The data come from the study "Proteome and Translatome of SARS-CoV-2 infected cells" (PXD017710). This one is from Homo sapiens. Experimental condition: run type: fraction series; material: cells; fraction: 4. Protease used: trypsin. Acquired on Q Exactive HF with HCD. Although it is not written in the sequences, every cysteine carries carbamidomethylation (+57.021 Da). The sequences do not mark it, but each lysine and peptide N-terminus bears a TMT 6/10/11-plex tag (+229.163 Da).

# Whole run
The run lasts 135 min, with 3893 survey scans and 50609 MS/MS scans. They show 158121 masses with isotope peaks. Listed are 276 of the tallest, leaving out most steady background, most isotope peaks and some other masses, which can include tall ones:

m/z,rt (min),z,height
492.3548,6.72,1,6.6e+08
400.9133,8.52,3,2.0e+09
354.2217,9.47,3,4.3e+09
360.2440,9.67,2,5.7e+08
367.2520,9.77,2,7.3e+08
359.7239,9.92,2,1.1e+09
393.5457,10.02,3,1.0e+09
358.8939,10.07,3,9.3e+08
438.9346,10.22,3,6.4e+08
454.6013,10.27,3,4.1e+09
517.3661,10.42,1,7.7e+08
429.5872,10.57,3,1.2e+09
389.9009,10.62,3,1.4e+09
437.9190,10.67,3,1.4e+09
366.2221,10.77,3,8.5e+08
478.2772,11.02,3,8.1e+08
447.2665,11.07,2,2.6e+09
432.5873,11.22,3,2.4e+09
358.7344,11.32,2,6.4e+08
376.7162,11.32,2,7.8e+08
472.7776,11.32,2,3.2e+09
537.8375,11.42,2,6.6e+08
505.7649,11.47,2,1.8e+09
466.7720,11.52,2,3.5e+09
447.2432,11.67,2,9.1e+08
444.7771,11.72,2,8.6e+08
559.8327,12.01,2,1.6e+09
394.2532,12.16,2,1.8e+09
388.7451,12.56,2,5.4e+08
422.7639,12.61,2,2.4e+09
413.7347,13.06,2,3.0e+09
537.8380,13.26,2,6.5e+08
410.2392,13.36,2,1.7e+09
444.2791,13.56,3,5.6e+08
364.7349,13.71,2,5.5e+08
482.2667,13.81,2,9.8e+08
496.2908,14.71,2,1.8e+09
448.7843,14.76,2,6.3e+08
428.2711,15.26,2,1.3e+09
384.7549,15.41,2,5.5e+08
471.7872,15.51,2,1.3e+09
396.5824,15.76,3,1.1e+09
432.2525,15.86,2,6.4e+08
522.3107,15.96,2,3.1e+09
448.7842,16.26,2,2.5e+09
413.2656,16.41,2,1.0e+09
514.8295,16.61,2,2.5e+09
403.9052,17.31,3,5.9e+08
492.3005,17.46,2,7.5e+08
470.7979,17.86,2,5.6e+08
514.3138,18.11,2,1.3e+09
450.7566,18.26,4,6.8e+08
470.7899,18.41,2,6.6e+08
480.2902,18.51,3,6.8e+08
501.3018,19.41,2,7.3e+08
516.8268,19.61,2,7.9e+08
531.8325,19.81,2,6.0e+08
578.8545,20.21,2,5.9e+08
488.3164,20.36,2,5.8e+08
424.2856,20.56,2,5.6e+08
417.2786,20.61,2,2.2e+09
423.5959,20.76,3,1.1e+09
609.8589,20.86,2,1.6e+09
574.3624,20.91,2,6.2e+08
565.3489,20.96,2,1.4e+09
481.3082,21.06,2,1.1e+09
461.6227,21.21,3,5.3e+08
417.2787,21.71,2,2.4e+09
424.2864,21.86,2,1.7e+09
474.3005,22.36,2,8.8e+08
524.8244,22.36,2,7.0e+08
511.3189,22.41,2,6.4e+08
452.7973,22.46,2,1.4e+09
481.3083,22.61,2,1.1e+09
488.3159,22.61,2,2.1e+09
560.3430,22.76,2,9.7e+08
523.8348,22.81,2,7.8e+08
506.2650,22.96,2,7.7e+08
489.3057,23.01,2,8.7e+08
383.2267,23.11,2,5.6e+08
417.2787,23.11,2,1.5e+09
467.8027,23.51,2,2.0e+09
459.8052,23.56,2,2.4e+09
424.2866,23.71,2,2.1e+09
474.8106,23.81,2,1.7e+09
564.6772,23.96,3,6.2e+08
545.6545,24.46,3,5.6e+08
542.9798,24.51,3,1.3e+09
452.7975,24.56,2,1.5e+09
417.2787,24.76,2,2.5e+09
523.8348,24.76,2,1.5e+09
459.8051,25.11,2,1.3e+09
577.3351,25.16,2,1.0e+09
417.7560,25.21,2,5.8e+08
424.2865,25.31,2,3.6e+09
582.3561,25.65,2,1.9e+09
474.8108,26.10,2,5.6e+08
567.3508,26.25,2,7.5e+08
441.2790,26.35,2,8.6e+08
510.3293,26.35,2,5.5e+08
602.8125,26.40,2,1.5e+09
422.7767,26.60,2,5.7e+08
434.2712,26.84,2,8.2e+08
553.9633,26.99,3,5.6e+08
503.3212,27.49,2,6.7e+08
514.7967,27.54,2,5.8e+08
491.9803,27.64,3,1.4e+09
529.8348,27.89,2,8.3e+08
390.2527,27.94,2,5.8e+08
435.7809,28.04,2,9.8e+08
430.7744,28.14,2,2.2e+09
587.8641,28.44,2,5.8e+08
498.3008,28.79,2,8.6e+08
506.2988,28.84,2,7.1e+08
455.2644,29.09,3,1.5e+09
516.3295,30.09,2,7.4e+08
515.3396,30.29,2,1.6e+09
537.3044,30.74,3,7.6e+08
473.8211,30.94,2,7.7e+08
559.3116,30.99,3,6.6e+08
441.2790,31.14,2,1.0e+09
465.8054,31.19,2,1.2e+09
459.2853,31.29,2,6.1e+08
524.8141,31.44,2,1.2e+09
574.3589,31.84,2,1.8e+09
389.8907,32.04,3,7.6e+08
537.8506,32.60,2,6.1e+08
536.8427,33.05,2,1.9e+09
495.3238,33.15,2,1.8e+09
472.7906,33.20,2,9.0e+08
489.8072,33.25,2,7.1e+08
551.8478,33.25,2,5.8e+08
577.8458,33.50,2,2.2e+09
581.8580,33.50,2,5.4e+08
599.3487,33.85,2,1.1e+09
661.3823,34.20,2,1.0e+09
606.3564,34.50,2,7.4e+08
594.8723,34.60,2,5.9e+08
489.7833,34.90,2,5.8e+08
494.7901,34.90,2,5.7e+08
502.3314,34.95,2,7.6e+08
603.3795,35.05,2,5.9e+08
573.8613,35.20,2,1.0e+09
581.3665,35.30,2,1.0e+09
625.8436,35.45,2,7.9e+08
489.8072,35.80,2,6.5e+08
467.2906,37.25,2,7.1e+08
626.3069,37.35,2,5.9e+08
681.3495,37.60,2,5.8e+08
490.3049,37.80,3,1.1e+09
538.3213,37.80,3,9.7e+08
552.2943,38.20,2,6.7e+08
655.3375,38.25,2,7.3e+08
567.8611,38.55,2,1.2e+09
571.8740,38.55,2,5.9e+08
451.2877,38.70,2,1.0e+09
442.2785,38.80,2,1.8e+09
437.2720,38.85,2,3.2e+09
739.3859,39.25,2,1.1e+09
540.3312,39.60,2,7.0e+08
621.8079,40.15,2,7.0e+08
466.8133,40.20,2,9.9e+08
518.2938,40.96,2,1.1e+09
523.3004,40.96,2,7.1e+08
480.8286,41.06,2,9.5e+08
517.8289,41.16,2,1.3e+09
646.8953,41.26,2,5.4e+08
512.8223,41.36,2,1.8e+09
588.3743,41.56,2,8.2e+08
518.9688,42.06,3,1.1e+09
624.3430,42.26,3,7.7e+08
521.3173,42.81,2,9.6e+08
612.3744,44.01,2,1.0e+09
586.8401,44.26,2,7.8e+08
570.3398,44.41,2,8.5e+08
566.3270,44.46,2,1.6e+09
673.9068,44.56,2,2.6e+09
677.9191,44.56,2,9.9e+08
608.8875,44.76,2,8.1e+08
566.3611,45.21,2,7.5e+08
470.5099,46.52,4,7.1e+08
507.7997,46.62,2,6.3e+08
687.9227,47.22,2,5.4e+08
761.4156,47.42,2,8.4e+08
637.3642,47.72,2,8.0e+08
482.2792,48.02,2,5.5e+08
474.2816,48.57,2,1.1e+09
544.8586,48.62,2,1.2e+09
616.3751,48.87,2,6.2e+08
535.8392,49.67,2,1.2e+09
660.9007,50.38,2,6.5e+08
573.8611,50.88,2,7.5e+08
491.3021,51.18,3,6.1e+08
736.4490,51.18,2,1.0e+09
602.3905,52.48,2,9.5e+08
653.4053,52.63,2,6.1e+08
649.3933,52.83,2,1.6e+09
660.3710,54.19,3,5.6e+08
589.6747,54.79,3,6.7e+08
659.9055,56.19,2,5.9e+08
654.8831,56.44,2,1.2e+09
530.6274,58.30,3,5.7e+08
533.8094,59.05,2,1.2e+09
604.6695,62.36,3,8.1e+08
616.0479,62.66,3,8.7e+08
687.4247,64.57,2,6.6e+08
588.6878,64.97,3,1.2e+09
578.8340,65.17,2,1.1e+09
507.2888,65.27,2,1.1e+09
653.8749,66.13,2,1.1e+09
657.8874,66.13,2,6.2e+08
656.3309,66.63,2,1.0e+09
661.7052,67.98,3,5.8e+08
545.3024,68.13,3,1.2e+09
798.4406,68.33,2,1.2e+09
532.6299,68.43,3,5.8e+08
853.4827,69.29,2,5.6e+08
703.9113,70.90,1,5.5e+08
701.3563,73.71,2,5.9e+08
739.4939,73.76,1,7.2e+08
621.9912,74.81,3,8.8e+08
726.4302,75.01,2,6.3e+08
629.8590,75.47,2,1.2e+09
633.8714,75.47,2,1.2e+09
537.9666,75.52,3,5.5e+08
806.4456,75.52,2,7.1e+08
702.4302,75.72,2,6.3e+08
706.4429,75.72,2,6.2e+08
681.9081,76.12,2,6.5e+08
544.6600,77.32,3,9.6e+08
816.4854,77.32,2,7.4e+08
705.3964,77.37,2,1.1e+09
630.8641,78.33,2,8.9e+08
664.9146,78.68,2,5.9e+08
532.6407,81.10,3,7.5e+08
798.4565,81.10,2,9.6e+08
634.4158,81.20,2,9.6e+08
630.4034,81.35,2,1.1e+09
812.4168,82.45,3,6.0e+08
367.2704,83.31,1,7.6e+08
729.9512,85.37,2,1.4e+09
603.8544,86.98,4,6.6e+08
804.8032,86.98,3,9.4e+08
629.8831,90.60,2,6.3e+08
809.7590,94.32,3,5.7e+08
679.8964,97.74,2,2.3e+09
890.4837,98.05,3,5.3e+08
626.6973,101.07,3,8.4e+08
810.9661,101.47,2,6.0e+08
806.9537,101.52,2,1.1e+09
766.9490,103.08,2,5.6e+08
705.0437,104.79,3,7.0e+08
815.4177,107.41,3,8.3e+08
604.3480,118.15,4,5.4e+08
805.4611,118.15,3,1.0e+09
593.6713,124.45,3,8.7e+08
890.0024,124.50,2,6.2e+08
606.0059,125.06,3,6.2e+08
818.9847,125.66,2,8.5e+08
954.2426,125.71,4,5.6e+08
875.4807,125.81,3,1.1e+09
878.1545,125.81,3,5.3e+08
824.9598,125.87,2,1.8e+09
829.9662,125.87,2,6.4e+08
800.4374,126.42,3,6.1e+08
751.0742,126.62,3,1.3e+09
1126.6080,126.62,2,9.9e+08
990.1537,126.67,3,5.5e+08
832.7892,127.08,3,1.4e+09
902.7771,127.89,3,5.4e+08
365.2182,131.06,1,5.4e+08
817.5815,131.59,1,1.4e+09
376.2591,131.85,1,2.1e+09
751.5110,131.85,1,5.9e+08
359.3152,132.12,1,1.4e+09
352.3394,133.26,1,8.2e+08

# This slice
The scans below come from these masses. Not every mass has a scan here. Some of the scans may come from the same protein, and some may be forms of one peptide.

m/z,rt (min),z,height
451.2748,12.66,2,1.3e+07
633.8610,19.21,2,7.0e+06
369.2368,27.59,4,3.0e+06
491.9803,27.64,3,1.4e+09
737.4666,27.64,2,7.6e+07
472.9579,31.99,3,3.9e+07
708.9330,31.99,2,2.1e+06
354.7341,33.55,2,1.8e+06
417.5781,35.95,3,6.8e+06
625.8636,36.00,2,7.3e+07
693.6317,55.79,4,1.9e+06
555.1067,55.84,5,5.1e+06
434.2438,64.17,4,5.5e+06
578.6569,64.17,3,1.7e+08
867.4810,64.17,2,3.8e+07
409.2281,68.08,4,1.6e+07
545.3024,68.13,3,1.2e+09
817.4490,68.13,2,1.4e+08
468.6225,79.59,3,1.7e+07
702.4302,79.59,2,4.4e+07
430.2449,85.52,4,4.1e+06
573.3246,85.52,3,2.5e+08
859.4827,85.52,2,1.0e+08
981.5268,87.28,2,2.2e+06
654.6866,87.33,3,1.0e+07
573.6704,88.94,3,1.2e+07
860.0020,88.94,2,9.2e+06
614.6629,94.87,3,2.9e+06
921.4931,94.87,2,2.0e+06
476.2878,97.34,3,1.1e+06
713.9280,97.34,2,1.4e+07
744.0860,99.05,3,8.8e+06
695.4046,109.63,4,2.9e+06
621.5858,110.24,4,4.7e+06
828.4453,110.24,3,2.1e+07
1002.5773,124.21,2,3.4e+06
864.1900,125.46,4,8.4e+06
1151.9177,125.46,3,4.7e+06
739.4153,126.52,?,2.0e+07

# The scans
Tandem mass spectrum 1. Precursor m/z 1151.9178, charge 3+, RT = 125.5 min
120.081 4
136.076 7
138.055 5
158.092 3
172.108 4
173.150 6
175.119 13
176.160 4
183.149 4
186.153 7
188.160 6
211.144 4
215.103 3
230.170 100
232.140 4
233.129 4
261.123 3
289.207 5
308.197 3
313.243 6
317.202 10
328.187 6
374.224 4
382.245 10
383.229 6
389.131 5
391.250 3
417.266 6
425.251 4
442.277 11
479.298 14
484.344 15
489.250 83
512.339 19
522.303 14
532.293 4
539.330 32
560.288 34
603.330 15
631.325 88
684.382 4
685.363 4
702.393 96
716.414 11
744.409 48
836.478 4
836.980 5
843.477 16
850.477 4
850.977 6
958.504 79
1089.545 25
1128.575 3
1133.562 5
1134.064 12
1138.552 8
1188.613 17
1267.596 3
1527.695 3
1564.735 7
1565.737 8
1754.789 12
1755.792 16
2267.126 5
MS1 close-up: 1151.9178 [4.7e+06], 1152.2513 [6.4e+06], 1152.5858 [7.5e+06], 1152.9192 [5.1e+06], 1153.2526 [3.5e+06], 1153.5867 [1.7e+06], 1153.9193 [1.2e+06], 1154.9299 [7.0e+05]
Marked peaks: 175.119 -> y1 +R, 232.140 -> y2 +G, 442.277 -> y4 +PL, 539.330 -> y5 +P, 702.393 -> y6 +Y, 1138.552 -> y10, 1267.596 -> y11 +E, 1754.789 -> y15, 1133.562 -> y18(2+) +PGK, 317.202 -> b1 +S, 374.224 -> b2 +G, 489.250 -> b3 +D, 560.288 -> b4 +A, 631.325 -> b5 +A, 744.409 -> b6 +I, 843.477 -> b7 +V, 958.504 -> b8 +D, 1089.545 -> b9 +M, 1188.613 -> b10 +V, 850.477 -> b13(2+) +PGK, 158.092 -> y1-17, 425.251 -> y4-17, 522.303 -> y5-17, 685.363 -> y6-17, 289.207 -> a1, 532.293 -> a4, 603.330 -> a5, 716.414 -> a6, 183.149 -> int PL-28, 211.144 -> int PL, 215.103 -> int VD, 233.129 -> int YP-28, 261.123 -> int YP, 308.197 -> int PPL, 328.187 -> int IVD, 389.131 -> int PMC, 512.339 -> int PGK, 120.081 -> imm F, 136.076 -> imm Y, 230.170 -> intact tag, 850.977 -> b13(2+) isotope, 1134.064 -> y18(2+) isotope, 1755.792 -> y15 isotope
Candidate peptides:
1) SGDAAIVDMVPGKPMCVESFSDYPPLGR [99%]
From: Elongation factor 1-alpha 1 (EEF1A1, P68104) (or a close relative)

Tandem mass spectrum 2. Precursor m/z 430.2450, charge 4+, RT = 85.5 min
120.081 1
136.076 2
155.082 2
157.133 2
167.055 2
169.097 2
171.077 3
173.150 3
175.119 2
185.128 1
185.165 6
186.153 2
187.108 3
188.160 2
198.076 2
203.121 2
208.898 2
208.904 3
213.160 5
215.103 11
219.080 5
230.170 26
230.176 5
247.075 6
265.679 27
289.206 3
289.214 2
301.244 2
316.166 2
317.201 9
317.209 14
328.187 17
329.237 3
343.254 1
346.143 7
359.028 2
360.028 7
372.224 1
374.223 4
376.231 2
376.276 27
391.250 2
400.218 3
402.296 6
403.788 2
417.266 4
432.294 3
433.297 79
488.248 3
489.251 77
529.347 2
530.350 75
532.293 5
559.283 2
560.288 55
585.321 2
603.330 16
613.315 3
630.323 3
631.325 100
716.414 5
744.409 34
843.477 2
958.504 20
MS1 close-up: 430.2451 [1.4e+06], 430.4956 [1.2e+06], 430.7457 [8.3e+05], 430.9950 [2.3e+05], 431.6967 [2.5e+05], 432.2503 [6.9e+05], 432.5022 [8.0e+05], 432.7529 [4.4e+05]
Relative to scan 1, this peptide measures about 1735.78 Da lighter. Shared peaks include scan 1's b1, b2, b3, b4, b5, b6, b7 and b8. Moved by the same mass, divided by the ion's charge: that scan's y18(2+) to 265.679 (y3(2+) here).
Marked peaks: 376.276 -> y1 +K, 433.297 -> y2 +G, 530.350 -> y3 +P, 265.679 -> y3(2+), 317.201 -> b1 +S, 374.223 -> b2 +G, 489.251 -> b3 +D, 560.288 -> b4 +A, 631.325 -> b5 +A, 744.409 -> b6 +I, 843.477 -> b7 +V, 958.504 -> b8 +D, 372.224 -> y5-17(2+), 613.315 -> b5-18, 289.206 -> a1, 532.293 -> a4, 603.330 -> a5, 716.414 -> a6, 155.082 -> int PG, 157.133 -> int AI-28, 185.128 -> int AI, 185.165 -> int IV-28, 187.108 -> int VD-28, 213.160 -> int IV, 215.103 -> int VD, 219.080 -> int DM-28, 247.075 -> int DM, 328.187 -> int IVD, 346.143 -> int VDM, 230.170 -> intact tag
Candidate peptides:
1) SGDAAIVDMVPGK [99%]
From: Elongation factor 1-alpha 1 (EEF1A1, P68104) (or a close relative)

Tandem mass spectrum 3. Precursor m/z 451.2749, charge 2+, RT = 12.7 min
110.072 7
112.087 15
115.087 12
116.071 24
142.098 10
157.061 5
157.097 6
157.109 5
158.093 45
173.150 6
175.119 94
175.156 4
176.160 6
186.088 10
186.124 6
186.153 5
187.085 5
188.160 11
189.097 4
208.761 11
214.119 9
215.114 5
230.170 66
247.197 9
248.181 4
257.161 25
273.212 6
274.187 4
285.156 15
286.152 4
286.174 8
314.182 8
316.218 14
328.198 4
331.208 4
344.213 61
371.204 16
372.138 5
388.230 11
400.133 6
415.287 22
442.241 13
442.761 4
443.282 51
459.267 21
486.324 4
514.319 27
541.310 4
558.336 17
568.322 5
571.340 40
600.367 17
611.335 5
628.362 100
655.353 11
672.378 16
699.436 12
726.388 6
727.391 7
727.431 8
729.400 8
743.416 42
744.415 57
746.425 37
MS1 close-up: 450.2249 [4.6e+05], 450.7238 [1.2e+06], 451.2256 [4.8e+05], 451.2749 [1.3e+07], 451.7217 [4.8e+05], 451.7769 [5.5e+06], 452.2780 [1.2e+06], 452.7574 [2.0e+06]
Marked peaks: 175.119 -> y1 +R, 274.187 -> y2 +V, 331.208 -> y3 +G, 388.230 -> y4 +G, 459.267 -> y5 +A, 558.336 -> y6 +V, 344.213 -> b1 +N, 443.282 -> b2 +V, 514.319 -> b3 +A, 571.340 -> b4 +G, 628.362 -> b5 +G, 727.431 -> b6 +V, 157.109 -> y1-18, 158.093 -> y1-17, 257.161 -> y2-17, 314.182 -> y3-17, 371.204 -> y4-17, 442.241 -> y5-17, 541.310 -> y6-17, 611.335 -> b5-17, 316.218 -> a1, 415.287 -> a2, 486.324 -> a3, 600.367 -> a5, 699.436 -> a6, 442.761 -> precursor-17(2+), 157.097 -> int GV, 186.088 -> int AGG, 214.119 -> int GGV, 285.156 -> int VAGG, 112.087 -> imm R-17, 230.170 -> intact tag
Candidate peptides:
1) NVAGGVR [99%]
From: Mitochondrial Rho GTPase 2 (RHOT2, Q8IXI1)

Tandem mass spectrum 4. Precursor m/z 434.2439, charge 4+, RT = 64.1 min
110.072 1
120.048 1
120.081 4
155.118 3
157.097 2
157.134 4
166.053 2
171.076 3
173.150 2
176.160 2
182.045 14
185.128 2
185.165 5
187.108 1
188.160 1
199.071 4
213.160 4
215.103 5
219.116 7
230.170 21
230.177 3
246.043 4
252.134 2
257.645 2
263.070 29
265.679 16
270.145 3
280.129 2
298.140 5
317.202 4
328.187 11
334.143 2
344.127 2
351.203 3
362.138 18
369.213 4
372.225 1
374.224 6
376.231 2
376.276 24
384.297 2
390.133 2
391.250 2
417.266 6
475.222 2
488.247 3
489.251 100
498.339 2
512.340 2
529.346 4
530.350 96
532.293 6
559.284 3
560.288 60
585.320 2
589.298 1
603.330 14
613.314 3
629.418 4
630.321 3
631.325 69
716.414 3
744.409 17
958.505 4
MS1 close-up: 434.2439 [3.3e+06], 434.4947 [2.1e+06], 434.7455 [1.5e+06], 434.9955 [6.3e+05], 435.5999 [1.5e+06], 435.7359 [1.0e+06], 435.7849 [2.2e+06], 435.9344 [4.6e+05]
Against scan 2, this peptide measures about 16.00 Da heavier. Shared peaks include that scan's b3, b4, b5, b6, b8, y1, y3 and y3(2+).
Marked peaks: 376.276 -> y1 +K, 530.350 -> y3 +PG, 265.679 -> y3(2+), 629.418 -> y4 +V, 317.202 -> b1 +S, 374.224 -> b2 +G, 489.251 -> b3 +D, 560.288 -> b4 +A, 631.325 -> b5 +A, 744.409 -> b6 +I, 958.505 -> b8 +VD, 512.340 -> y3-18, 613.314 -> b5-18, 532.293 -> a4, 603.330 -> a5, 716.414 -> a6, 157.134 -> int AI-28, 185.128 -> int AI, 185.165 -> int IV-28, 187.108 -> int VD-28, 213.160 -> int IV, 215.103 -> int VD, 263.070 -> int DM[Oxidation], 328.187 -> int IVD, 362.138 -> int VDM[Oxidation], 475.222 -> int IVDM[Oxidation], 230.170 -> intact tag
Candidate peptides:
1) SGDAAIVDM[Oxidation]VPGK [99%]
From: Elongation factor 1-alpha 1 (EEF1A1, P68104) (or a close relative)

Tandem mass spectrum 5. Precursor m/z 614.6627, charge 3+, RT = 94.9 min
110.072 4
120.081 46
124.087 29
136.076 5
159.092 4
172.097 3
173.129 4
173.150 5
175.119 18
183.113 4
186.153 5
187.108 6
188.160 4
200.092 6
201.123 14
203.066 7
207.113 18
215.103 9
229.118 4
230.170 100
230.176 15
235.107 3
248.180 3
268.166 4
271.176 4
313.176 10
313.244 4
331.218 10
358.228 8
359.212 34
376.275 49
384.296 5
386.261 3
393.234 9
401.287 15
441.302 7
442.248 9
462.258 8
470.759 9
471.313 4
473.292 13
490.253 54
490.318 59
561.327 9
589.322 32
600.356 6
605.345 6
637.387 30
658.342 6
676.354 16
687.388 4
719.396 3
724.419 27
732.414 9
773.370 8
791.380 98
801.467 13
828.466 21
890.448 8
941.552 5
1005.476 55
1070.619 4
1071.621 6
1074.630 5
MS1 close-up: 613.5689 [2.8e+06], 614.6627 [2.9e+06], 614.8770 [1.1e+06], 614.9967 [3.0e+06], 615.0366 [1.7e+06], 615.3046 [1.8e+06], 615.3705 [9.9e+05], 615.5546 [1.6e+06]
Marked peaks: 376.275 -> y1 +K, 490.318 -> y2 +N, 637.387 -> y3 +F, 724.419 -> y4 +S, 359.212 -> b1 +E, 490.253 -> b2 +M, 589.322 -> b3 +V, 676.354 -> b4 +S, 791.380 -> b5 +D, 890.448 -> b6 +V, 1005.476 -> b7 +D, 473.292 -> y2-17, 658.342 -> b4-18, 773.370 -> b5-18, 331.218 -> a1, 462.258 -> a2, 561.327 -> a3, 173.129 -> int LS-28, 183.113 -> int LS-18, 187.108 -> int VS, 201.123 -> int LS, 203.066 -> int SD, 207.113 -> int SF-28, 215.103 -> int DV, 229.118 -> int DL, 235.107 -> int SF, 120.081 -> imm F, 230.170 -> intact tag
Candidate peptides:
1) EMVSDVDLSFNK [99%]
From: Leucine-rich repeat-containing protein 40 (LRRC40, Q9H9A6)

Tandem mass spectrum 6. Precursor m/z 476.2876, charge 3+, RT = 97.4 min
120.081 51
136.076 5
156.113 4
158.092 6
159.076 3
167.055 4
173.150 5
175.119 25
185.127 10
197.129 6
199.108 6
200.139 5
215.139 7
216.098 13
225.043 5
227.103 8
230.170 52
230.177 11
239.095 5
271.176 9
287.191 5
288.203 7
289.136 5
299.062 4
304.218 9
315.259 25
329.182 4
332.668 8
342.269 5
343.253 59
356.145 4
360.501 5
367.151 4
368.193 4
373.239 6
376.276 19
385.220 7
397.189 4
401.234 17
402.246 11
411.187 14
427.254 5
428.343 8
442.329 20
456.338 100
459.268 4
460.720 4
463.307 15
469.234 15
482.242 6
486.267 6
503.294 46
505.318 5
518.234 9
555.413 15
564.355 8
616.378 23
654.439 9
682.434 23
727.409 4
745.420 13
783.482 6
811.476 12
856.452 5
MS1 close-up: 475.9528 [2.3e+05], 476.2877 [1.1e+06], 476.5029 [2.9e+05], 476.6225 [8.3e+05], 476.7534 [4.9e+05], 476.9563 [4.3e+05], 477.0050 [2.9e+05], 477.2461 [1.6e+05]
Marked peaks: 175.119 -> y1 +R, 288.203 -> y2 +L, 402.246 -> y3 +N, 503.294 -> y4 +T, 616.378 -> y5 +I, 745.420 -> y6 +E, 343.253 -> b1 +I, 456.338 -> b2 +L, 682.434 -> b4 +PE, 811.476 -> b5 +E, 158.092 -> y1-17, 271.176 -> y2-17, 385.220 -> y3-17, 727.409 -> y6-18, 856.452 -> y7-18, 315.259 -> a1, 428.343 -> a2, 654.439 -> a4, 783.482 -> a5, 197.129 -> int IT-18, 199.108 -> int PE-28, 215.139 -> int IT, 216.098 -> int TN, 227.103 -> int PE, 329.182 -> int ITN, 356.145 -> int PEE, 230.170 -> intact tag
Candidate peptides:
1) ILPEEITNLR [99%]
From: Leucine-rich repeat-containing protein 40 (LRRC40, Q9H9A6)

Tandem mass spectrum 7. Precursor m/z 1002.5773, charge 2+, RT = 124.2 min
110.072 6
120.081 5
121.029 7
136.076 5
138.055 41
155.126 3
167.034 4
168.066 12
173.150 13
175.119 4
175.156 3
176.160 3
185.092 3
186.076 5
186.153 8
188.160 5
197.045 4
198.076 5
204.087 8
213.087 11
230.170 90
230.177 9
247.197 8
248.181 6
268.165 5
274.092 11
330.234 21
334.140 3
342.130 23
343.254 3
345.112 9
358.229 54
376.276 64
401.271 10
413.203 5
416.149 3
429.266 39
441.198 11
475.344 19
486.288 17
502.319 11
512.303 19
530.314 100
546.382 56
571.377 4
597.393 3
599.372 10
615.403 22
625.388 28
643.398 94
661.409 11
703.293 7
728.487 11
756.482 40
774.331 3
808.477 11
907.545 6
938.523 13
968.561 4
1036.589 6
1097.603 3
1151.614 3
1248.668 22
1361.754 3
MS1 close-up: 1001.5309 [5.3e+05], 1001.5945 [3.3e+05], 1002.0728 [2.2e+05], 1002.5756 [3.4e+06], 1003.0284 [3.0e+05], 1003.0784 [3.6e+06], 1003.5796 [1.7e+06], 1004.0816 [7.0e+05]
Marked peaks: 376.276 -> y1 +K, 475.344 -> y2 +V, 546.382 -> y3 +A, 661.409 -> y4 +D, 808.477 -> y5 +F, 907.545 -> y6 +V, 1036.589 -> y7 +E, 1151.614 -> y8 +D, 1248.668 -> y9 +P, 1361.754 -> y10 +I, 358.229 -> b1 +Q, 429.266 -> b2 +A, 530.314 -> b3 +T, 643.398 -> b4 +L, 756.482 -> b5 +I, 968.561 -> b7 +PD, 1097.603 -> b8 +E, 512.303 -> b3-18, 625.388 -> b4-18, 330.234 -> a1, 401.271 -> a2, 502.319 -> a3, 615.403 -> a4, 728.487 -> a5, 185.092 -> int PD-28, 213.087 -> int PD, 334.140 -> int FDA, 342.130 -> int PDE, 441.198 -> int PDEV, 703.293 -> int PDEVFD, 120.081 -> imm F, 230.170 -> intact tag
Candidate peptides:
1) QATLIPDEVFDAVK [99%]
From: Leucine-rich repeat-containing protein 40 (LRRC40, Q9H9A6)

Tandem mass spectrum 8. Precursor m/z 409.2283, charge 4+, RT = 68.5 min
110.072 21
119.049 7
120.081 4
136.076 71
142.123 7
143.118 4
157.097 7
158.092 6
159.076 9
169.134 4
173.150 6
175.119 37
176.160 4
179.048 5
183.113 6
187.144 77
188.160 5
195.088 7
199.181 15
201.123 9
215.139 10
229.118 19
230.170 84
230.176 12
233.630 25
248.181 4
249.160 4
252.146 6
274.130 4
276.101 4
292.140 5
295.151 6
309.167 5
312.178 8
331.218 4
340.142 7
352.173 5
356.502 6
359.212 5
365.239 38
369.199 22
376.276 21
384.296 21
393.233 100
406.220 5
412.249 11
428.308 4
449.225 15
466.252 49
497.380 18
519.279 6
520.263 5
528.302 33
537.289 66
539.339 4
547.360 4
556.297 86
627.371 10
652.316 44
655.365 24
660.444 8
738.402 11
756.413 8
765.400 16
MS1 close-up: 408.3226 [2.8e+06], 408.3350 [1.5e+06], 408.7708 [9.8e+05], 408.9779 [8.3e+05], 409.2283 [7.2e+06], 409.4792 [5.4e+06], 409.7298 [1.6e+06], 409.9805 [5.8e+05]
Marked peaks: 175.119 -> y1 +R, 312.178 -> y2 +H, 369.199 -> y3 +G, 466.252 -> y4 +P, 233.630 -> y4(2+), 537.289 -> y5 +A, 652.316 -> y6 +D, 765.400 -> y7 +I, 393.233 -> b1 +Y, 556.297 -> b2 +Y, 655.365 -> b3 +V, 756.413 -> b4 +T, 158.092 -> y1-17, 295.151 -> y2-17, 352.173 -> y3-17, 449.225 -> y4-17, 520.263 -> y5-17, 738.402 -> b4-18, 365.239 -> a1, 528.302 -> a2, 627.371 -> a3, 183.113 -> int VT-18, 187.144 -> int TI-28, 195.088 -> int GH, 201.123 -> int VT, 215.139 -> int TI, 229.118 -> int ID, 292.140 -> int PGH, 110.072 -> imm H, 136.076 -> imm Y, 230.170 -> intact tag
Candidate peptides:
1) YYVTIIDAPGHR [99%]
From: Elongation factor 1-alpha 1 (EEF1A1, P68104) (or a close relative)

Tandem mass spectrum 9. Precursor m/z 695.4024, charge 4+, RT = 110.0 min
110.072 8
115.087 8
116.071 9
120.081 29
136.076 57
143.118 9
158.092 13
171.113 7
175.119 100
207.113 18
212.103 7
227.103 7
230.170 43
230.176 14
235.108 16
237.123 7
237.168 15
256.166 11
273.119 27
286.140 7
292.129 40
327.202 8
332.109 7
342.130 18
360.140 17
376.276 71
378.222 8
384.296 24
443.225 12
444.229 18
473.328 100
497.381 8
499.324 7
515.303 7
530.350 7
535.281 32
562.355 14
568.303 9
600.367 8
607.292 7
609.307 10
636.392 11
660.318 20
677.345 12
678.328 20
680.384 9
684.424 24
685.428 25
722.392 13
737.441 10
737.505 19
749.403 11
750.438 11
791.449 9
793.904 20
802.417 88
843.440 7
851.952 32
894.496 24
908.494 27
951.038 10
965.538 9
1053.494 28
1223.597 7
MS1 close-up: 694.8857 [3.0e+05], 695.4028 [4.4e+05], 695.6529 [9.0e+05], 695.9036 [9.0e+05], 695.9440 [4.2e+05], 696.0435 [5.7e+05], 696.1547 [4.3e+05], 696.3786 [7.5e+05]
Marked peaks: 376.276 -> y1 +K, 473.328 -> y2 +P, 237.168 -> y2(2+), 636.392 -> y3 +Y, 737.441 -> y4 +T, 600.367 -> b3 +VRD, 680.384 -> b9(2+), 802.417 -> b11(2+) +ED, 535.281 -> b11(3+), 851.952 -> b12(2+) +V, 568.303 -> b12(3+), 908.494 -> b13(2+) +I, 793.904 -> b11-17(2+), 843.440 -> b12-17(2+), 120.081 -> imm F, 136.076 -> imm Y, 230.170 -> intact tag
Candidate peptides:
1) VRDEFVIRDEDVIILTYPK [98%]
From: Sulfotransferase 2A1 (SULT2A1, Q06520)

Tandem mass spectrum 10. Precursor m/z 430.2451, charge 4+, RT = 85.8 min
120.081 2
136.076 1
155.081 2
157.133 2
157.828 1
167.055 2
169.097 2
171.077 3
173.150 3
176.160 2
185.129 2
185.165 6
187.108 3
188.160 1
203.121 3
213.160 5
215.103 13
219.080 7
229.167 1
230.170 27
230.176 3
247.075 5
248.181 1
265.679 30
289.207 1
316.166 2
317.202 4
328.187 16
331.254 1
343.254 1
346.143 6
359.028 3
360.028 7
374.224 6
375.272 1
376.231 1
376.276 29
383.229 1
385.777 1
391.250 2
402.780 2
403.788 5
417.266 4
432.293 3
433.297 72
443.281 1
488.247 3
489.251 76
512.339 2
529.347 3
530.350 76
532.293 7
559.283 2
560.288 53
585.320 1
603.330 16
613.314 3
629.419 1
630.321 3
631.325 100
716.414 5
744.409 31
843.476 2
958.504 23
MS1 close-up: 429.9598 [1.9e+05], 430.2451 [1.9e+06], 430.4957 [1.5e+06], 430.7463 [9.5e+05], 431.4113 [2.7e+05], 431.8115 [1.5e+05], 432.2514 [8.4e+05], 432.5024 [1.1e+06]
Same precursor as scan 2 and at about the same time. Recurring here: scan 2's b5, b6, b7, b8, y1, y2, y3 and y3(2+).
Marked peaks: 376.276 -> y1 +K, 433.297 -> y2 +G, 530.350 -> y3 +P, 265.679 -> y3(2+), 629.419 -> y4 +V, 317.202 -> b1 +S, 374.224 -> b2 +G, 489.251 -> b3 +D, 560.288 -> b4 +A, 631.325 -> b5 +A, 744.409 -> b6 +I, 843.476 -> b7 +V, 958.504 -> b8 +D, 512.339 -> y3-18, 613.314 -> b5-18, 289.207 -> a1, 532.293 -> a4, 603.330 -> a5, 716.414 -> a6, 155.081 -> int PG, 157.133 -> int AI-28, 185.129 -> int AI, 185.165 -> int IV-28, 187.108 -> int VD-28, 213.160 -> int IV, 215.103 -> int VD, 219.080 -> int DM-28, 247.075 -> int DM, 328.187 -> int IVD, 346.143 -> int VDM, 230.170 -> intact tag
Candidate peptides:
1) SGDAAIVDMVPGK [99%]
From: Elongation factor 1-alpha 1 (EEF1A1, P68104) (or a close relative)

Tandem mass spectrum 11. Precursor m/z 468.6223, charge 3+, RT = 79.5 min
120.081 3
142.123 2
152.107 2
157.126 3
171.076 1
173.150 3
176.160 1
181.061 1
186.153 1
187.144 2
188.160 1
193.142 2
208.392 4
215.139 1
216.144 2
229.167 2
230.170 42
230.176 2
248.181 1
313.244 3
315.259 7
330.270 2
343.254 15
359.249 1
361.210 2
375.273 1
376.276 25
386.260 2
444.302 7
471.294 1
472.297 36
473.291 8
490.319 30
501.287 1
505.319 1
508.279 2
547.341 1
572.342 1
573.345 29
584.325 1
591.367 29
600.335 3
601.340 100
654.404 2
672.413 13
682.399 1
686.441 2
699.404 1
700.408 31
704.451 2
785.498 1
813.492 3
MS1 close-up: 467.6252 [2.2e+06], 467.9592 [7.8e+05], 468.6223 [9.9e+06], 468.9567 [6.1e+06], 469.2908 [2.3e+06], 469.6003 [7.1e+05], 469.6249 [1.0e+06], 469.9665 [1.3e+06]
Marked peaks: 376.276 -> y1 +K, 490.319 -> y2 +N, 591.367 -> y3 +T, 704.451 -> y4 +L, 343.254 -> b1 +L, 472.297 -> b2 +E, 601.340 -> b3 +E, 700.408 -> b4 +V, 813.492 -> b5 +L, 359.249 -> y1-17, 473.291 -> y2-17, 686.441 -> y4-18, 682.399 -> b4-18, 315.259 -> a1, 444.302 -> a2, 573.345 -> a3, 672.413 -> a4, 785.498 -> a5, 187.144 -> int LT-28, 215.139 -> int LT, 230.170 -> intact tag
Candidate peptides:
1) LEEVLTNK [99%]
From: Glutathione S-transferase omega-1 (GSTO1, P78417)

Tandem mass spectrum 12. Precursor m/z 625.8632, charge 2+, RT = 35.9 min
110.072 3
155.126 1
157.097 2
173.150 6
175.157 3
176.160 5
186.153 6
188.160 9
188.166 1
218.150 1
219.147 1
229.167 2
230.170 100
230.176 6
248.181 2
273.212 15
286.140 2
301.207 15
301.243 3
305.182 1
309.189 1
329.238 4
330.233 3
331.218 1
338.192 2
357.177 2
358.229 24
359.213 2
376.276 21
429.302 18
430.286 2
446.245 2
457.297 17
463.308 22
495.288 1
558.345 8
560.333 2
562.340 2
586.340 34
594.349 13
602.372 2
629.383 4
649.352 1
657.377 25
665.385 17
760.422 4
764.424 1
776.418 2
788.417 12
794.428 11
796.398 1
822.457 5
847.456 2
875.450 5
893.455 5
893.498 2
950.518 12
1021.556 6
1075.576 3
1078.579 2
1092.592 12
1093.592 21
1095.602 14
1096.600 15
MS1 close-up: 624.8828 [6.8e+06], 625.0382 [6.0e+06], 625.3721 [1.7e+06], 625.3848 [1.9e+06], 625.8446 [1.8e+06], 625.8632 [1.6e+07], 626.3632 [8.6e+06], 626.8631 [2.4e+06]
Marked peaks: 376.276 -> y1 +K, 463.308 -> y2 +S, 594.349 -> y3 +M, 665.385 -> y4 +A, 794.428 -> y5 +E, 893.498 -> y6 +V, 950.518 -> y7 +G, 301.207 -> b1 +A, 358.229 -> b2 +G, 457.297 -> b3 +V, 586.340 -> b4 +E, 657.377 -> b5 +A, 788.417 -> b6 +M, 875.450 -> b7 +S, 776.418 -> y5-18, 273.212 -> a1, 330.233 -> a2, 429.302 -> a3, 558.345 -> a4, 629.383 -> a5, 760.422 -> a6, 847.456 -> a7, 157.097 -> int GV, 286.140 -> int GVE, 357.177 -> int GVEA, 230.170 -> intact tag
Candidate peptides:
1) AGVEAMSK [99%]
From: 2,4-dienoyl-CoA reductase [(3E)-enoyl-CoA-producing], mitochondrial (DECR1, Q16698)

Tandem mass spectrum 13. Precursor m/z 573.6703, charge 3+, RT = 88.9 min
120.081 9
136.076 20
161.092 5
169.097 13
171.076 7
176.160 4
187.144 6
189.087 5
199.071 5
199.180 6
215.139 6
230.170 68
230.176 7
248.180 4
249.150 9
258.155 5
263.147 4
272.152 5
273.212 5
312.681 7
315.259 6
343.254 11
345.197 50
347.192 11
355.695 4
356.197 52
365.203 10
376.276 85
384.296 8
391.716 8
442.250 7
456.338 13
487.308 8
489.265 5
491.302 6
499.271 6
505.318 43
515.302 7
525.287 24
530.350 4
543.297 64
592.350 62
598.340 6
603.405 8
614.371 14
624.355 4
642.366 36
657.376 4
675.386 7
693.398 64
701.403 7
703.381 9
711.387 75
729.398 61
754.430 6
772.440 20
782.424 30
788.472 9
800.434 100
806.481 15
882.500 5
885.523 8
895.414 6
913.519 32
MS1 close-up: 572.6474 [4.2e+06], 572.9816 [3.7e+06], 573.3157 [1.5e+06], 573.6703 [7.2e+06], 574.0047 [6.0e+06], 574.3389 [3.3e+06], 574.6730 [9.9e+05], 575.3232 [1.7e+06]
Marked peaks: 376.276 -> y1 +K, 505.318 -> y2 +E, 592.350 -> y3 +S, 693.398 -> y4 +T, 806.481 -> y5 +L, 345.197 -> b1 +D, 442.250 -> b2 +P, 543.297 -> b3 +T, 642.366 -> b4 +V, 729.398 -> b5 +S, 800.434 -> b6 +A, 913.519 -> b7 +L, 487.308 -> y2-18, 675.386 -> y4-18, 788.472 -> y5-18, 525.287 -> b3-18, 624.355 -> b4-18, 711.387 -> b5-18, 782.424 -> b6-18, 515.302 -> a3, 614.371 -> a4, 701.403 -> a5, 772.440 -> a6, 885.523 -> a7, 161.092 -> int TS-28, 171.076 -> int TS-18, 187.144 -> int LT-28, 189.087 -> int TS, 215.139 -> int LT, 230.170 -> intact tag
Candidate peptides:
1) DPTVSALLTSEK [99%]
From: Glutathione S-transferase omega-1 (GSTO1, P78417)

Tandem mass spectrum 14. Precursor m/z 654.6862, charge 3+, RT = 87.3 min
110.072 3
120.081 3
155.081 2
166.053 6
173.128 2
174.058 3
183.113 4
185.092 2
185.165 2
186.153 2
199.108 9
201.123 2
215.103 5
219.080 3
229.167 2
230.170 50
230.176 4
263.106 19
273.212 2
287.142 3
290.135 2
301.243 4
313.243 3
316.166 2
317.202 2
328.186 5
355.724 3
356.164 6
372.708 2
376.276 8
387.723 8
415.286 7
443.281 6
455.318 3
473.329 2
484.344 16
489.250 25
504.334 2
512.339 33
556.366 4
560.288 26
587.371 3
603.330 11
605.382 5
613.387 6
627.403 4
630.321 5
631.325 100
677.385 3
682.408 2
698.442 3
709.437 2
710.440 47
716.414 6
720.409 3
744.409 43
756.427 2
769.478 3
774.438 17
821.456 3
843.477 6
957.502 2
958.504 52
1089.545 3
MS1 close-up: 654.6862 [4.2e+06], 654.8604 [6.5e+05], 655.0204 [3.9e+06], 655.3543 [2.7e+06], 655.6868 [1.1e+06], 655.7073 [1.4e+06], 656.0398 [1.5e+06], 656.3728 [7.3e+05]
Compared with scan 4, the neutral mass is about 228.09 Da heavier. Shared peaks include scan 4's b1, b3, b4, b5, b6 and b8.
Marked peaks: 166.053 -> y1 +M[Oxidation], 263.106 -> y2 +P, 677.385 -> y4 +GK, 774.438 -> y5 +P, 387.723 -> y5(2+), 317.202 -> b1 +S, 489.250 -> b3 +GD, 560.288 -> b4 +A, 631.325 -> b5 +A, 744.409 -> b6 +I, 843.477 -> b7 +V, 958.504 -> b8 +D, 1089.545 -> b9 +M, 199.108 -> y2-64, 556.366 -> y3-64, 613.387 -> y4-64, 710.440 -> y5-64, 355.724 -> y5-64(2+), 603.330 -> a5, 716.414 -> a6, 155.081 -> int PG, 215.103 -> int VD, 328.186 -> int IVD, 415.286 -> int GK, 455.318 -> int KP, 512.339 -> int PGK, 230.170 -> intact tag
Candidate peptides:
1) SGDAAIVDMVPGKPM[Oxidation] [99%]
From: Elongation factor 1-alpha 1 (EEF1A1, P68104) (or a close relative)

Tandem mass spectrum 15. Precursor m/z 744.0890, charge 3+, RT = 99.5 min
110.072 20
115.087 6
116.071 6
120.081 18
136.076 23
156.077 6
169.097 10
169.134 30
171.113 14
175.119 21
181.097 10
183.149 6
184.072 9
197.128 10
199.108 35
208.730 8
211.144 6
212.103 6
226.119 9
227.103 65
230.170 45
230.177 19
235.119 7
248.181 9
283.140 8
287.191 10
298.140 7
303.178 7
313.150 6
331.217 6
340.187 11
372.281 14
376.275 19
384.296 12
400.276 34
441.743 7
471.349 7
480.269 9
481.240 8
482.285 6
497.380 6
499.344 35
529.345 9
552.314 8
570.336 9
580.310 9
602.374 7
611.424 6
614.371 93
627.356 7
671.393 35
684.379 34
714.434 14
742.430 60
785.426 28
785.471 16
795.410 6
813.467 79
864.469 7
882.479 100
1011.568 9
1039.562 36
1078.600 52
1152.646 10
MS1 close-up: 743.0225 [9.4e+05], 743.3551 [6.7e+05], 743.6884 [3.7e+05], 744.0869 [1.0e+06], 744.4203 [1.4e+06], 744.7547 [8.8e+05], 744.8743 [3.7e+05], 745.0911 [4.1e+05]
Marked peaks: 175.119 -> y1 +R, 303.178 -> y3 +GA, 570.336 -> y6 +PAV, 627.356 -> y7 +G, 684.379 -> y8 +G, 785.426 -> y9 +T, 882.479 -> y10 +P, 441.743 -> y10(2+), 1078.600 -> y12 +PV, 287.191 -> b1 +G, 400.276 -> b2 +I, 499.344 -> b3 +V, 614.371 -> b4 +N[Deamidated], 671.393 -> b5 +G, 742.430 -> b6 +A, 813.467 -> b7 +A, 1039.562 -> b9 +PE, 1152.646 -> b10 +L, 864.469 -> y10-18, 372.281 -> a2, 471.349 -> a3, 714.434 -> a6, 785.471 -> a7, 1011.568 -> a9, 169.097 -> int AP, 169.134 -> int PV-28, 171.113 -> int AV, 181.097 -> int PT-18, 183.149 -> int LP-28, 197.128 -> int PV, 199.108 -> int PT, 211.144 -> int LP, 212.103 -> int GGP, 226.119 -> int GPA, 227.103 -> int PE, 283.140 -> int GGPA, 298.140 -> int APE, 313.150 -> int PTGG, 340.187 -> int PEL, 481.240 -> int PTGGPA, 230.170 -> intact tag
Candidate peptides:
1) GIVN[Deamidated]GAAPELPVPTGGPAVGAR [99%]
From: V-type proton ATPase subunit B, brain isoform (ATP6V1B2, P21281)

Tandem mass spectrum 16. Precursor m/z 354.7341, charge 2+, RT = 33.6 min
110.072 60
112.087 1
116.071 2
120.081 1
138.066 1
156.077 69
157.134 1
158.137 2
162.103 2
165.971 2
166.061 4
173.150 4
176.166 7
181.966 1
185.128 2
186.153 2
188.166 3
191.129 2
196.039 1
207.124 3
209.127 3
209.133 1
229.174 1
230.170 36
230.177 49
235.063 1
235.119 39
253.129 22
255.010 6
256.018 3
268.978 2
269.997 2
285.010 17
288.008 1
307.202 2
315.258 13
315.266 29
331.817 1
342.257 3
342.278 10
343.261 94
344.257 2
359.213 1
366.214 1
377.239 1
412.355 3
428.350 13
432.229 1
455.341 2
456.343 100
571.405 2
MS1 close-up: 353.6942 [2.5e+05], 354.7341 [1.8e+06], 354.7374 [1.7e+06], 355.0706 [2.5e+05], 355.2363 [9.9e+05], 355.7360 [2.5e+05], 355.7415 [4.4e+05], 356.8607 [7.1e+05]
Marked peaks: no ion series assigned
Candidate peptides: unknown

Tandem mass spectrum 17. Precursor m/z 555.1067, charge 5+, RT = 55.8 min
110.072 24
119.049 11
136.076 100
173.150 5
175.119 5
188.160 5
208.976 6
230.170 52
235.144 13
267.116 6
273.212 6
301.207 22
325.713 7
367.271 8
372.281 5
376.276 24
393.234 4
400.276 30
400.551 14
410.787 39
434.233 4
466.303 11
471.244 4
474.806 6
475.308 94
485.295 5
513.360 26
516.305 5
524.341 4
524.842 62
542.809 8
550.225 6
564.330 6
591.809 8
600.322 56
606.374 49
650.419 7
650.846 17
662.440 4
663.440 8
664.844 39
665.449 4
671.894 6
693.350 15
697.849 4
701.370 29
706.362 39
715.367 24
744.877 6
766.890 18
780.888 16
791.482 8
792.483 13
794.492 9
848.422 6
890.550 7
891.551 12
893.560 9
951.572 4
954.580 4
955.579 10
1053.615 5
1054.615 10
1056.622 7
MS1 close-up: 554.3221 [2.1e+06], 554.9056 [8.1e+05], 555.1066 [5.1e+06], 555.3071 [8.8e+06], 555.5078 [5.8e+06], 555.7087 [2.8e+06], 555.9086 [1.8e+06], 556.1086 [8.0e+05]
Marked peaks: 376.276 -> y1 +K, 367.271 -> y2(2+) +K, 410.787 -> y3(2+) +S, 475.308 -> y4(2+) +E, 524.842 -> y5(2+) +V, 606.374 -> y6(2+) +Y, 671.894 -> y7(2+) +M, 301.207 -> b1 +A, 400.276 -> b2 +V, 513.360 -> b3 +I, 650.419 -> b4 +H, 325.713 -> b4(2+), 485.295 -> b6(2+) +YR, 542.809 -> b7(2+) +D, 600.322 -> b8(2+) +D, 400.551 -> b8(3+), 664.844 -> b9(2+) +E, 715.367 -> b10(2+) +T, 780.888 -> b11(2+) +M, 466.303 -> y4-18(2+), 951.572 -> b6-18, 591.809 -> b8-17(2+), 706.362 -> b10-18(2+), 273.212 -> a1, 372.281 -> a2, 550.225 -> int YRDD, 110.072 -> imm H, 136.076 -> imm Y, 230.170 -> intact tag
Candidate peptides:
1) AVIHYRDDETMYVESKK [99%]
From: Actin-related protein 2/3 complex subunit 2 (ARPC2, O15144)

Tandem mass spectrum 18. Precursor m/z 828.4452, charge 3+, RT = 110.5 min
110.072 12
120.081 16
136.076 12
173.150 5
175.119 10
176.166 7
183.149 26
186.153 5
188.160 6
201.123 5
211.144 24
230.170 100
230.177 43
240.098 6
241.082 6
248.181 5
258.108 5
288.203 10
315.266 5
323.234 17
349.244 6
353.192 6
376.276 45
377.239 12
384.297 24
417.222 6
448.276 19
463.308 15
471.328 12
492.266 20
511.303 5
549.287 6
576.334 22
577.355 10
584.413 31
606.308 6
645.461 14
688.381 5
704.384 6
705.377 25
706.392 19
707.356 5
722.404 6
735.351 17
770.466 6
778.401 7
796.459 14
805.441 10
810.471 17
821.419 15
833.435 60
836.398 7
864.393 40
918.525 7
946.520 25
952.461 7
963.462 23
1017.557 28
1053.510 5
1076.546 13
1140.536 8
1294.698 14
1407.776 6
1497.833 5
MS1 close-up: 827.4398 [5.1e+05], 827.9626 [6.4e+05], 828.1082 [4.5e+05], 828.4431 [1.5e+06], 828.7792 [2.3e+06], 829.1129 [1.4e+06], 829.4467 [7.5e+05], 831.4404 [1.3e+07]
Marked peaks: 376.276 -> y1 +K, 645.461 -> y3 +LR, 323.234 -> y3(2+), 511.303 -> y6(2+) +FND, 1294.698 -> y9 +SGE, 1407.776 -> y10 +I, 810.471 -> y12(2+) +VL, 377.239 -> b1 +F, 492.266 -> b2 +D, 549.287 -> b3 +G, 606.308 -> b4 +G, 735.351 -> b5 +E, 864.393 -> b6 +E, 963.462 -> b7 +V, 1076.546 -> b8 +L, 349.244 -> a1, 707.356 -> a5, 836.398 -> a6, 120.081 -> imm F, 230.170 -> intact tag
Candidate peptides:
1) FDGGEEVLISGEFNDLRK [99%]
From: 2,4-dienoyl-CoA reductase [(3E)-enoyl-CoA-producing], mitochondrial (DECR1, Q16698)

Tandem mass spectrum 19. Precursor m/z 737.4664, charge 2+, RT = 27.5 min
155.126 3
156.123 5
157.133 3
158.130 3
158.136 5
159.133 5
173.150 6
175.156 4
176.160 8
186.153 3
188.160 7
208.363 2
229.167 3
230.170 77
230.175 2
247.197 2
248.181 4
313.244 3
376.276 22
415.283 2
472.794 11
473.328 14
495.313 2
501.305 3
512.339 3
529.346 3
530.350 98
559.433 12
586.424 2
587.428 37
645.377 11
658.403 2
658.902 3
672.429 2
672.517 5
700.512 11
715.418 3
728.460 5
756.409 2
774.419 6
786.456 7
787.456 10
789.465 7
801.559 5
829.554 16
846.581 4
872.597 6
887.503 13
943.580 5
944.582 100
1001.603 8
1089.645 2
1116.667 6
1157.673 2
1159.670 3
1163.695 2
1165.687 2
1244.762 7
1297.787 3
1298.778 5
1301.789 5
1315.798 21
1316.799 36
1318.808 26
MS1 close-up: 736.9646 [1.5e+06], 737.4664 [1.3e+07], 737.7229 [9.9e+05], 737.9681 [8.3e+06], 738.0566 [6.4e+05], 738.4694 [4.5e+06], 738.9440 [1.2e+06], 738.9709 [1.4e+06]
Marked peaks: 376.276 -> y1 +K, 473.328 -> y2 +P, 530.350 -> y3 +G, 645.377 -> y4 +D, 774.419 -> y5 +E, 887.503 -> y6 +L, 587.428 -> b1 +K, 700.512 -> b2 +L, 829.554 -> b3 +E, 944.582 -> b4 +D, 472.794 -> b4(2+), 1001.603 -> b5 +G, 501.305 -> b5(2+), 512.339 -> y3-18, 756.409 -> y5-18, 559.433 -> a1, 672.517 -> a2, 801.559 -> a3, 728.460 -> precursor-18(2+), 230.170 -> intact tag
Candidate peptides:
1) KLEDGPK [99%]
From: Elongation factor 1-alpha 1 (EEF1A1, P68104) (or a close relative)

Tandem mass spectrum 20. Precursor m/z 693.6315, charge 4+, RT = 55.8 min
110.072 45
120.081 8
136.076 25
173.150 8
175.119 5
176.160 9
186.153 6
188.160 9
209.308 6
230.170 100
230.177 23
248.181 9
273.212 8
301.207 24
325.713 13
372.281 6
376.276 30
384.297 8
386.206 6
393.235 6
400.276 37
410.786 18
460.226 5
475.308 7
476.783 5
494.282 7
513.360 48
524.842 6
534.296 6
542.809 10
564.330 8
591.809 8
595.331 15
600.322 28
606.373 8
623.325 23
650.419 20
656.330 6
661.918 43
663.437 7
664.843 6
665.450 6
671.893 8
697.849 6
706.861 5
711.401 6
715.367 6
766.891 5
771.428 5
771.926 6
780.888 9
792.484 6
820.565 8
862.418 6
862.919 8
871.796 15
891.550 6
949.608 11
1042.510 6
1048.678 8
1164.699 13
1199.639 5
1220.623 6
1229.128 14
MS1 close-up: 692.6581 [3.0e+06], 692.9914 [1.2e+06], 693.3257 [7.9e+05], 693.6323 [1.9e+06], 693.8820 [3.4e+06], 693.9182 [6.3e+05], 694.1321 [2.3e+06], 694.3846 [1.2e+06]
Same neutral mass as scan 17, in a different charge state and at about the same time. The peaks in common include that scan's b10(2+), b11(2+), y1, y3(2+), y4(2+), y5(2+), y6(2+) and y7(2+).
Marked peaks: 376.276 -> y1 +K, 820.565 -> y3 +SK, 410.786 -> y3(2+), 949.608 -> y4 +E, 475.308 -> y4(2+), 1048.678 -> y5 +V, 524.842 -> y5(2+), 606.373 -> y6(2+) +Y, 671.893 -> y7(2+) +M, 301.207 -> b1 +A, 400.276 -> b2 +V, 513.360 -> b3 +I, 650.419 -> b4 +H, 325.713 -> b4(2+), 542.809 -> b7(2+) +YRD, 1199.639 -> b8 +D, 600.322 -> b8(2+), 664.843 -> b9(2+) +E, 715.367 -> b10(2+) +T, 780.888 -> b11(2+) +M, 862.418 -> b12(2+) +Y, 476.783 -> b6-17(2+), 534.296 -> b7-17(2+), 591.809 -> b8-17(2+), 656.330 -> b9-17(2+), 706.861 -> b10-17(2+), 273.212 -> a1, 372.281 -> a2, 110.072 -> imm H, 136.076 -> imm Y, 230.170 -> intact tag, 862.919 -> b12(2+) isotope
Candidate peptides:
1) AVIHYRDDETMYVESKK [99%]
From: Actin-related protein 2/3 complex subunit 2 (ARPC2, O15144)

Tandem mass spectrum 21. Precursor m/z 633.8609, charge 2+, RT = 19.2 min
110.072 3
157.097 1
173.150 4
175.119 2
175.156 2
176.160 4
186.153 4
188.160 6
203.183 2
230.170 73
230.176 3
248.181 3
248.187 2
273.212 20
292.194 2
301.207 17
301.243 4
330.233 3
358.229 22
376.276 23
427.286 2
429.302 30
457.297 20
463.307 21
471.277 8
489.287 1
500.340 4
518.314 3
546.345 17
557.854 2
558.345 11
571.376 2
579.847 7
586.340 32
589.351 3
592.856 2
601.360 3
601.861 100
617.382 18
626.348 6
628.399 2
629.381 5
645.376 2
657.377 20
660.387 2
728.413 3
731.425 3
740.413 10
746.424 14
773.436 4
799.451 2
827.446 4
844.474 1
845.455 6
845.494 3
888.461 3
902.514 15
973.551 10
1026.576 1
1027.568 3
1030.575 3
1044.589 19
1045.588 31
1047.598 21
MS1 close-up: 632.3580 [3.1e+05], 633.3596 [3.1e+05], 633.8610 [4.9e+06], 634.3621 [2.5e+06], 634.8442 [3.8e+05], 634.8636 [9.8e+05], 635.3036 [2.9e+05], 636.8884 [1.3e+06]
Compared with scan 12, the neutral mass is about 16.00 Da heavier. Recurring here: scan 12's b1, b2, b3, b4, b5, y1 and y2.
Marked peaks: 376.276 -> y1 +K, 463.307 -> y2 +S, 301.207 -> b1 +A, 358.229 -> b2 +G, 457.297 -> b3 +V, 586.340 -> b4 +E, 657.377 -> b5 +A, 546.345 -> y3-64, 617.382 -> y4-64, 746.424 -> y5-64, 845.494 -> y6-64, 902.514 -> y7-64, 740.413 -> b6-64, 827.446 -> b7-64, 273.212 -> a1, 330.233 -> a2, 429.302 -> a3, 558.345 -> a4, 629.381 -> a5, 601.861 -> precursor-64(2+), 230.170 -> intact tag
Candidate peptides:
1) AGVEAM[Oxidation]SK [99%]
From: 2,4-dienoyl-CoA reductase [(3E)-enoyl-CoA-producing], mitochondrial (DECR1, Q16698)

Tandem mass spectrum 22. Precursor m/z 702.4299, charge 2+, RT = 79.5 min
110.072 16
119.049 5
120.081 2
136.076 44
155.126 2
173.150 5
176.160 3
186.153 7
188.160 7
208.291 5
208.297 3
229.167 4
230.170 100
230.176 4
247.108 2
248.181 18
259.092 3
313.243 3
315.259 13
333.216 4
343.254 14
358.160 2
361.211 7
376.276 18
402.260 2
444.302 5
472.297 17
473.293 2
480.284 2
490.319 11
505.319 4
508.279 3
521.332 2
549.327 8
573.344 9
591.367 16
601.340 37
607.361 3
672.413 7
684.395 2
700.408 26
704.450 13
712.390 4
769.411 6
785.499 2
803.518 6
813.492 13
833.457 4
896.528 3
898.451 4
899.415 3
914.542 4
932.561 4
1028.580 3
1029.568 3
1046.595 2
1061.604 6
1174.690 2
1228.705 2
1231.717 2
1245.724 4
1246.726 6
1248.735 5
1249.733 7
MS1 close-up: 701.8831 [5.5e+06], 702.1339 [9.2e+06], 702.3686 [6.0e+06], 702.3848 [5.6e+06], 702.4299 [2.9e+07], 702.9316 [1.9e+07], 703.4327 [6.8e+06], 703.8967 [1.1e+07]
Same neutral mass as scan 11, in a different charge state and at about the same time. The peaks in common include scan 11's b2, b3, b4, b5, y1, y2, y3 and y4.
Marked peaks: 376.276 -> y1 +K, 490.319 -> y2 +N, 591.367 -> y3 +T, 704.450 -> y4 +L, 803.518 -> y5 +V, 402.260 -> y5(2+), 932.561 -> y6 +E, 1061.604 -> y7 +E, 343.254 -> b1 +L, 472.297 -> b2 +E, 601.340 -> b3 +E, 700.408 -> b4 +V, 813.492 -> b5 +L, 914.542 -> b6 +T, 1028.580 -> b7 +N, 473.293 -> y2-17, 896.528 -> b6-18, 315.259 -> a1, 444.302 -> a2, 573.344 -> a3, 672.413 -> a4, 785.499 -> a5, 259.092 -> int EE, 358.160 -> int EEV, 230.170 -> intact tag
Candidate peptides:
1) LEEVLTNK [99%]
From: Glutathione S-transferase omega-1 (GSTO1, P78417)

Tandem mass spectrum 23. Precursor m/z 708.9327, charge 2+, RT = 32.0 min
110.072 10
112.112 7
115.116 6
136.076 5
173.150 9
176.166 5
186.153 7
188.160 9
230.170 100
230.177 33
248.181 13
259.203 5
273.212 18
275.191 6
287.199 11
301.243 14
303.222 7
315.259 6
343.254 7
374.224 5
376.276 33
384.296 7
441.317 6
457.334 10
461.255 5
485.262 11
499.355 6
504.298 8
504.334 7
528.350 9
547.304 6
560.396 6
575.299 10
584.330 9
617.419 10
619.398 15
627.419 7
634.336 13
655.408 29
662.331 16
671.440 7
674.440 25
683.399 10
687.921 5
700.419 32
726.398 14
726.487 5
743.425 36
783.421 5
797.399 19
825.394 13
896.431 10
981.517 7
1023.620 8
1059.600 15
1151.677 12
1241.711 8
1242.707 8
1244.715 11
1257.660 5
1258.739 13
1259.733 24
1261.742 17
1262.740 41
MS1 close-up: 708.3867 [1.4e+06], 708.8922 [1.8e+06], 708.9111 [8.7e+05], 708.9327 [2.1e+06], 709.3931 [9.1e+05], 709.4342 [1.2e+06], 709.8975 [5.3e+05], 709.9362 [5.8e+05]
Marked peaks: 376.276 -> y1 +K, 504.334 -> y2 +Q, 617.419 -> y3 +I, 674.440 -> y4 +G, 343.254 -> b1 +L, 499.355 -> b2 +R, 743.425 -> b4 +ED, 726.398 -> b4-17, 783.421 -> b5-17, 315.259 -> a1, 700.419 -> precursor-17(2+), 230.170 -> intact tag
Candidate peptides:
1) LREDGIQK [99%]
From: AH receptor-interacting protein (AIP, O00170)

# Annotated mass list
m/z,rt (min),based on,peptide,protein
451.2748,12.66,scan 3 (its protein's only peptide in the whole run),NVAGGVR,RHOT2 (rests on one peptide)
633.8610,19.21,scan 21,AGVEAM[Oxidation]SK,DECR1
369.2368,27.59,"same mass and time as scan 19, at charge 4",KLEDGPK,EEF1A1 (or a close relative)
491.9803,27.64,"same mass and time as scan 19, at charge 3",KLEDGPK,EEF1A1 (or a close relative)
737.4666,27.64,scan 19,KLEDGPK,EEF1A1 (or a close relative)
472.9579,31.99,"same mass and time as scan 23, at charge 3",LREDGIQK,AIP
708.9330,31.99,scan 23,LREDGIQK,AIP
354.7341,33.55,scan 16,unknown,-
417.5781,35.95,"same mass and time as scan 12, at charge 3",AGVEAMSK,DECR1
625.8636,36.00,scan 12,AGVEAMSK,DECR1
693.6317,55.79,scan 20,AVIHYRDDETMYVESKK,ARPC2
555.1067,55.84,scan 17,AVIHYRDDETMYVESKK,ARPC2
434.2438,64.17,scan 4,SGDAAIVDM[Oxidation]VPGK,EEF1A1 (or a close relative)
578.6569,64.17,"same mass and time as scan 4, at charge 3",SGDAAIVDM[Oxidation]VPGK,EEF1A1 (or a close relative)
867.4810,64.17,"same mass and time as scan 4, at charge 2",SGDAAIVDM[Oxidation]VPGK,EEF1A1 (or a close relative)
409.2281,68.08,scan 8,YYVTIIDAPGHR,EEF1A1 (or a close relative)
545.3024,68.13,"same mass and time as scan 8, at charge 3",YYVTIIDAPGHR,EEF1A1 (or a close relative)
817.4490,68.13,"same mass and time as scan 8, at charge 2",YYVTIIDAPGHR,EEF1A1 (or a close relative)
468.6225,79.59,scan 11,LEEVLTNK,GSTO1
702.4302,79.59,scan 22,LEEVLTNK,GSTO1
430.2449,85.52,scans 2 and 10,SGDAAIVDMVPGK,EEF1A1 (or a close relative)
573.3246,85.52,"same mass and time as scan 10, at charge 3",SGDAAIVDMVPGK,EEF1A1 (or a close relative)
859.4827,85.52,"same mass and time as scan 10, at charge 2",SGDAAIVDMVPGK,EEF1A1 (or a close relative)
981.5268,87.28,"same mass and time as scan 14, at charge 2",SGDAAIVDMVPGKPM[Oxidation],EEF1A1 (or a close relative)
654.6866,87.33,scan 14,SGDAAIVDMVPGKPM[Oxidation],EEF1A1 (or a close relative)
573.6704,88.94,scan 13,DPTVSALLTSEK,GSTO1
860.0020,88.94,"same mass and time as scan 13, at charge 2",DPTVSALLTSEK,GSTO1
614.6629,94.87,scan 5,EMVSDVDLSFNK,LRRC40
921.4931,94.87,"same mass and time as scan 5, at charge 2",EMVSDVDLSFNK,LRRC40
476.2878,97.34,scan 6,ILPEEITNLR,LRRC40
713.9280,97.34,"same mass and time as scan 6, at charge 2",ILPEEITNLR,LRRC40
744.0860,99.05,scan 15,GIVN[Deamidated]GAAPELPVPTGGPAVGAR,ATP6V1B2
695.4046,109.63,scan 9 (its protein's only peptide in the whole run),VRDEFVIRDEDVIILTYPK,SULT2A1 (rests on one peptide)
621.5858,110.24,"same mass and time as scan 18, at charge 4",FDGGEEVLISGEFNDLRK,DECR1
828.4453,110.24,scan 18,FDGGEEVLISGEFNDLRK,DECR1
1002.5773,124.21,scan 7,QATLIPDEVFDAVK,LRRC40
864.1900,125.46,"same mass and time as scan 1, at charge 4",SGDAAIVDMVPGKPMCVESFSDYPPLGR,EEF1A1 (or a close relative)
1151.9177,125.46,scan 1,SGDAAIVDMVPGKPMCVESFSDYPPLGR,EEF1A1 (or a close relative)
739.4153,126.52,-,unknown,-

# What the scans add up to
- Scans 1, 2, 4, 8, 10, 14 and 19: 5 peptides of Elongation factor 1-alpha 1 (EEF1A1, P68104). These scans cover residues 85-96, 386-392 and 396-423 of its 462 residues. Each could also come from a close relative.
- Scans 5, 6 and 7: 3 peptides of Leucine-rich repeat-containing protein 40 (LRRC40, Q9H9A6). These scans cover residues 142-151, 410-423 and 449-460 of its 602 residues.
- Scans 11, 13 and 22: 2 peptides of Glutathione S-transferase omega-1 (GSTO1, P78417). These scans cover residues 153-160 and 209-220 of its 241 residues.
- Scans 12, 18 and 21: 2 peptides of 2,4-dienoyl-CoA reductase [(3E)-enoyl-CoA-producing], mitochondrial (DECR1, Q16698). These scans cover residues 215-222 and 299-316 of its 335 residues.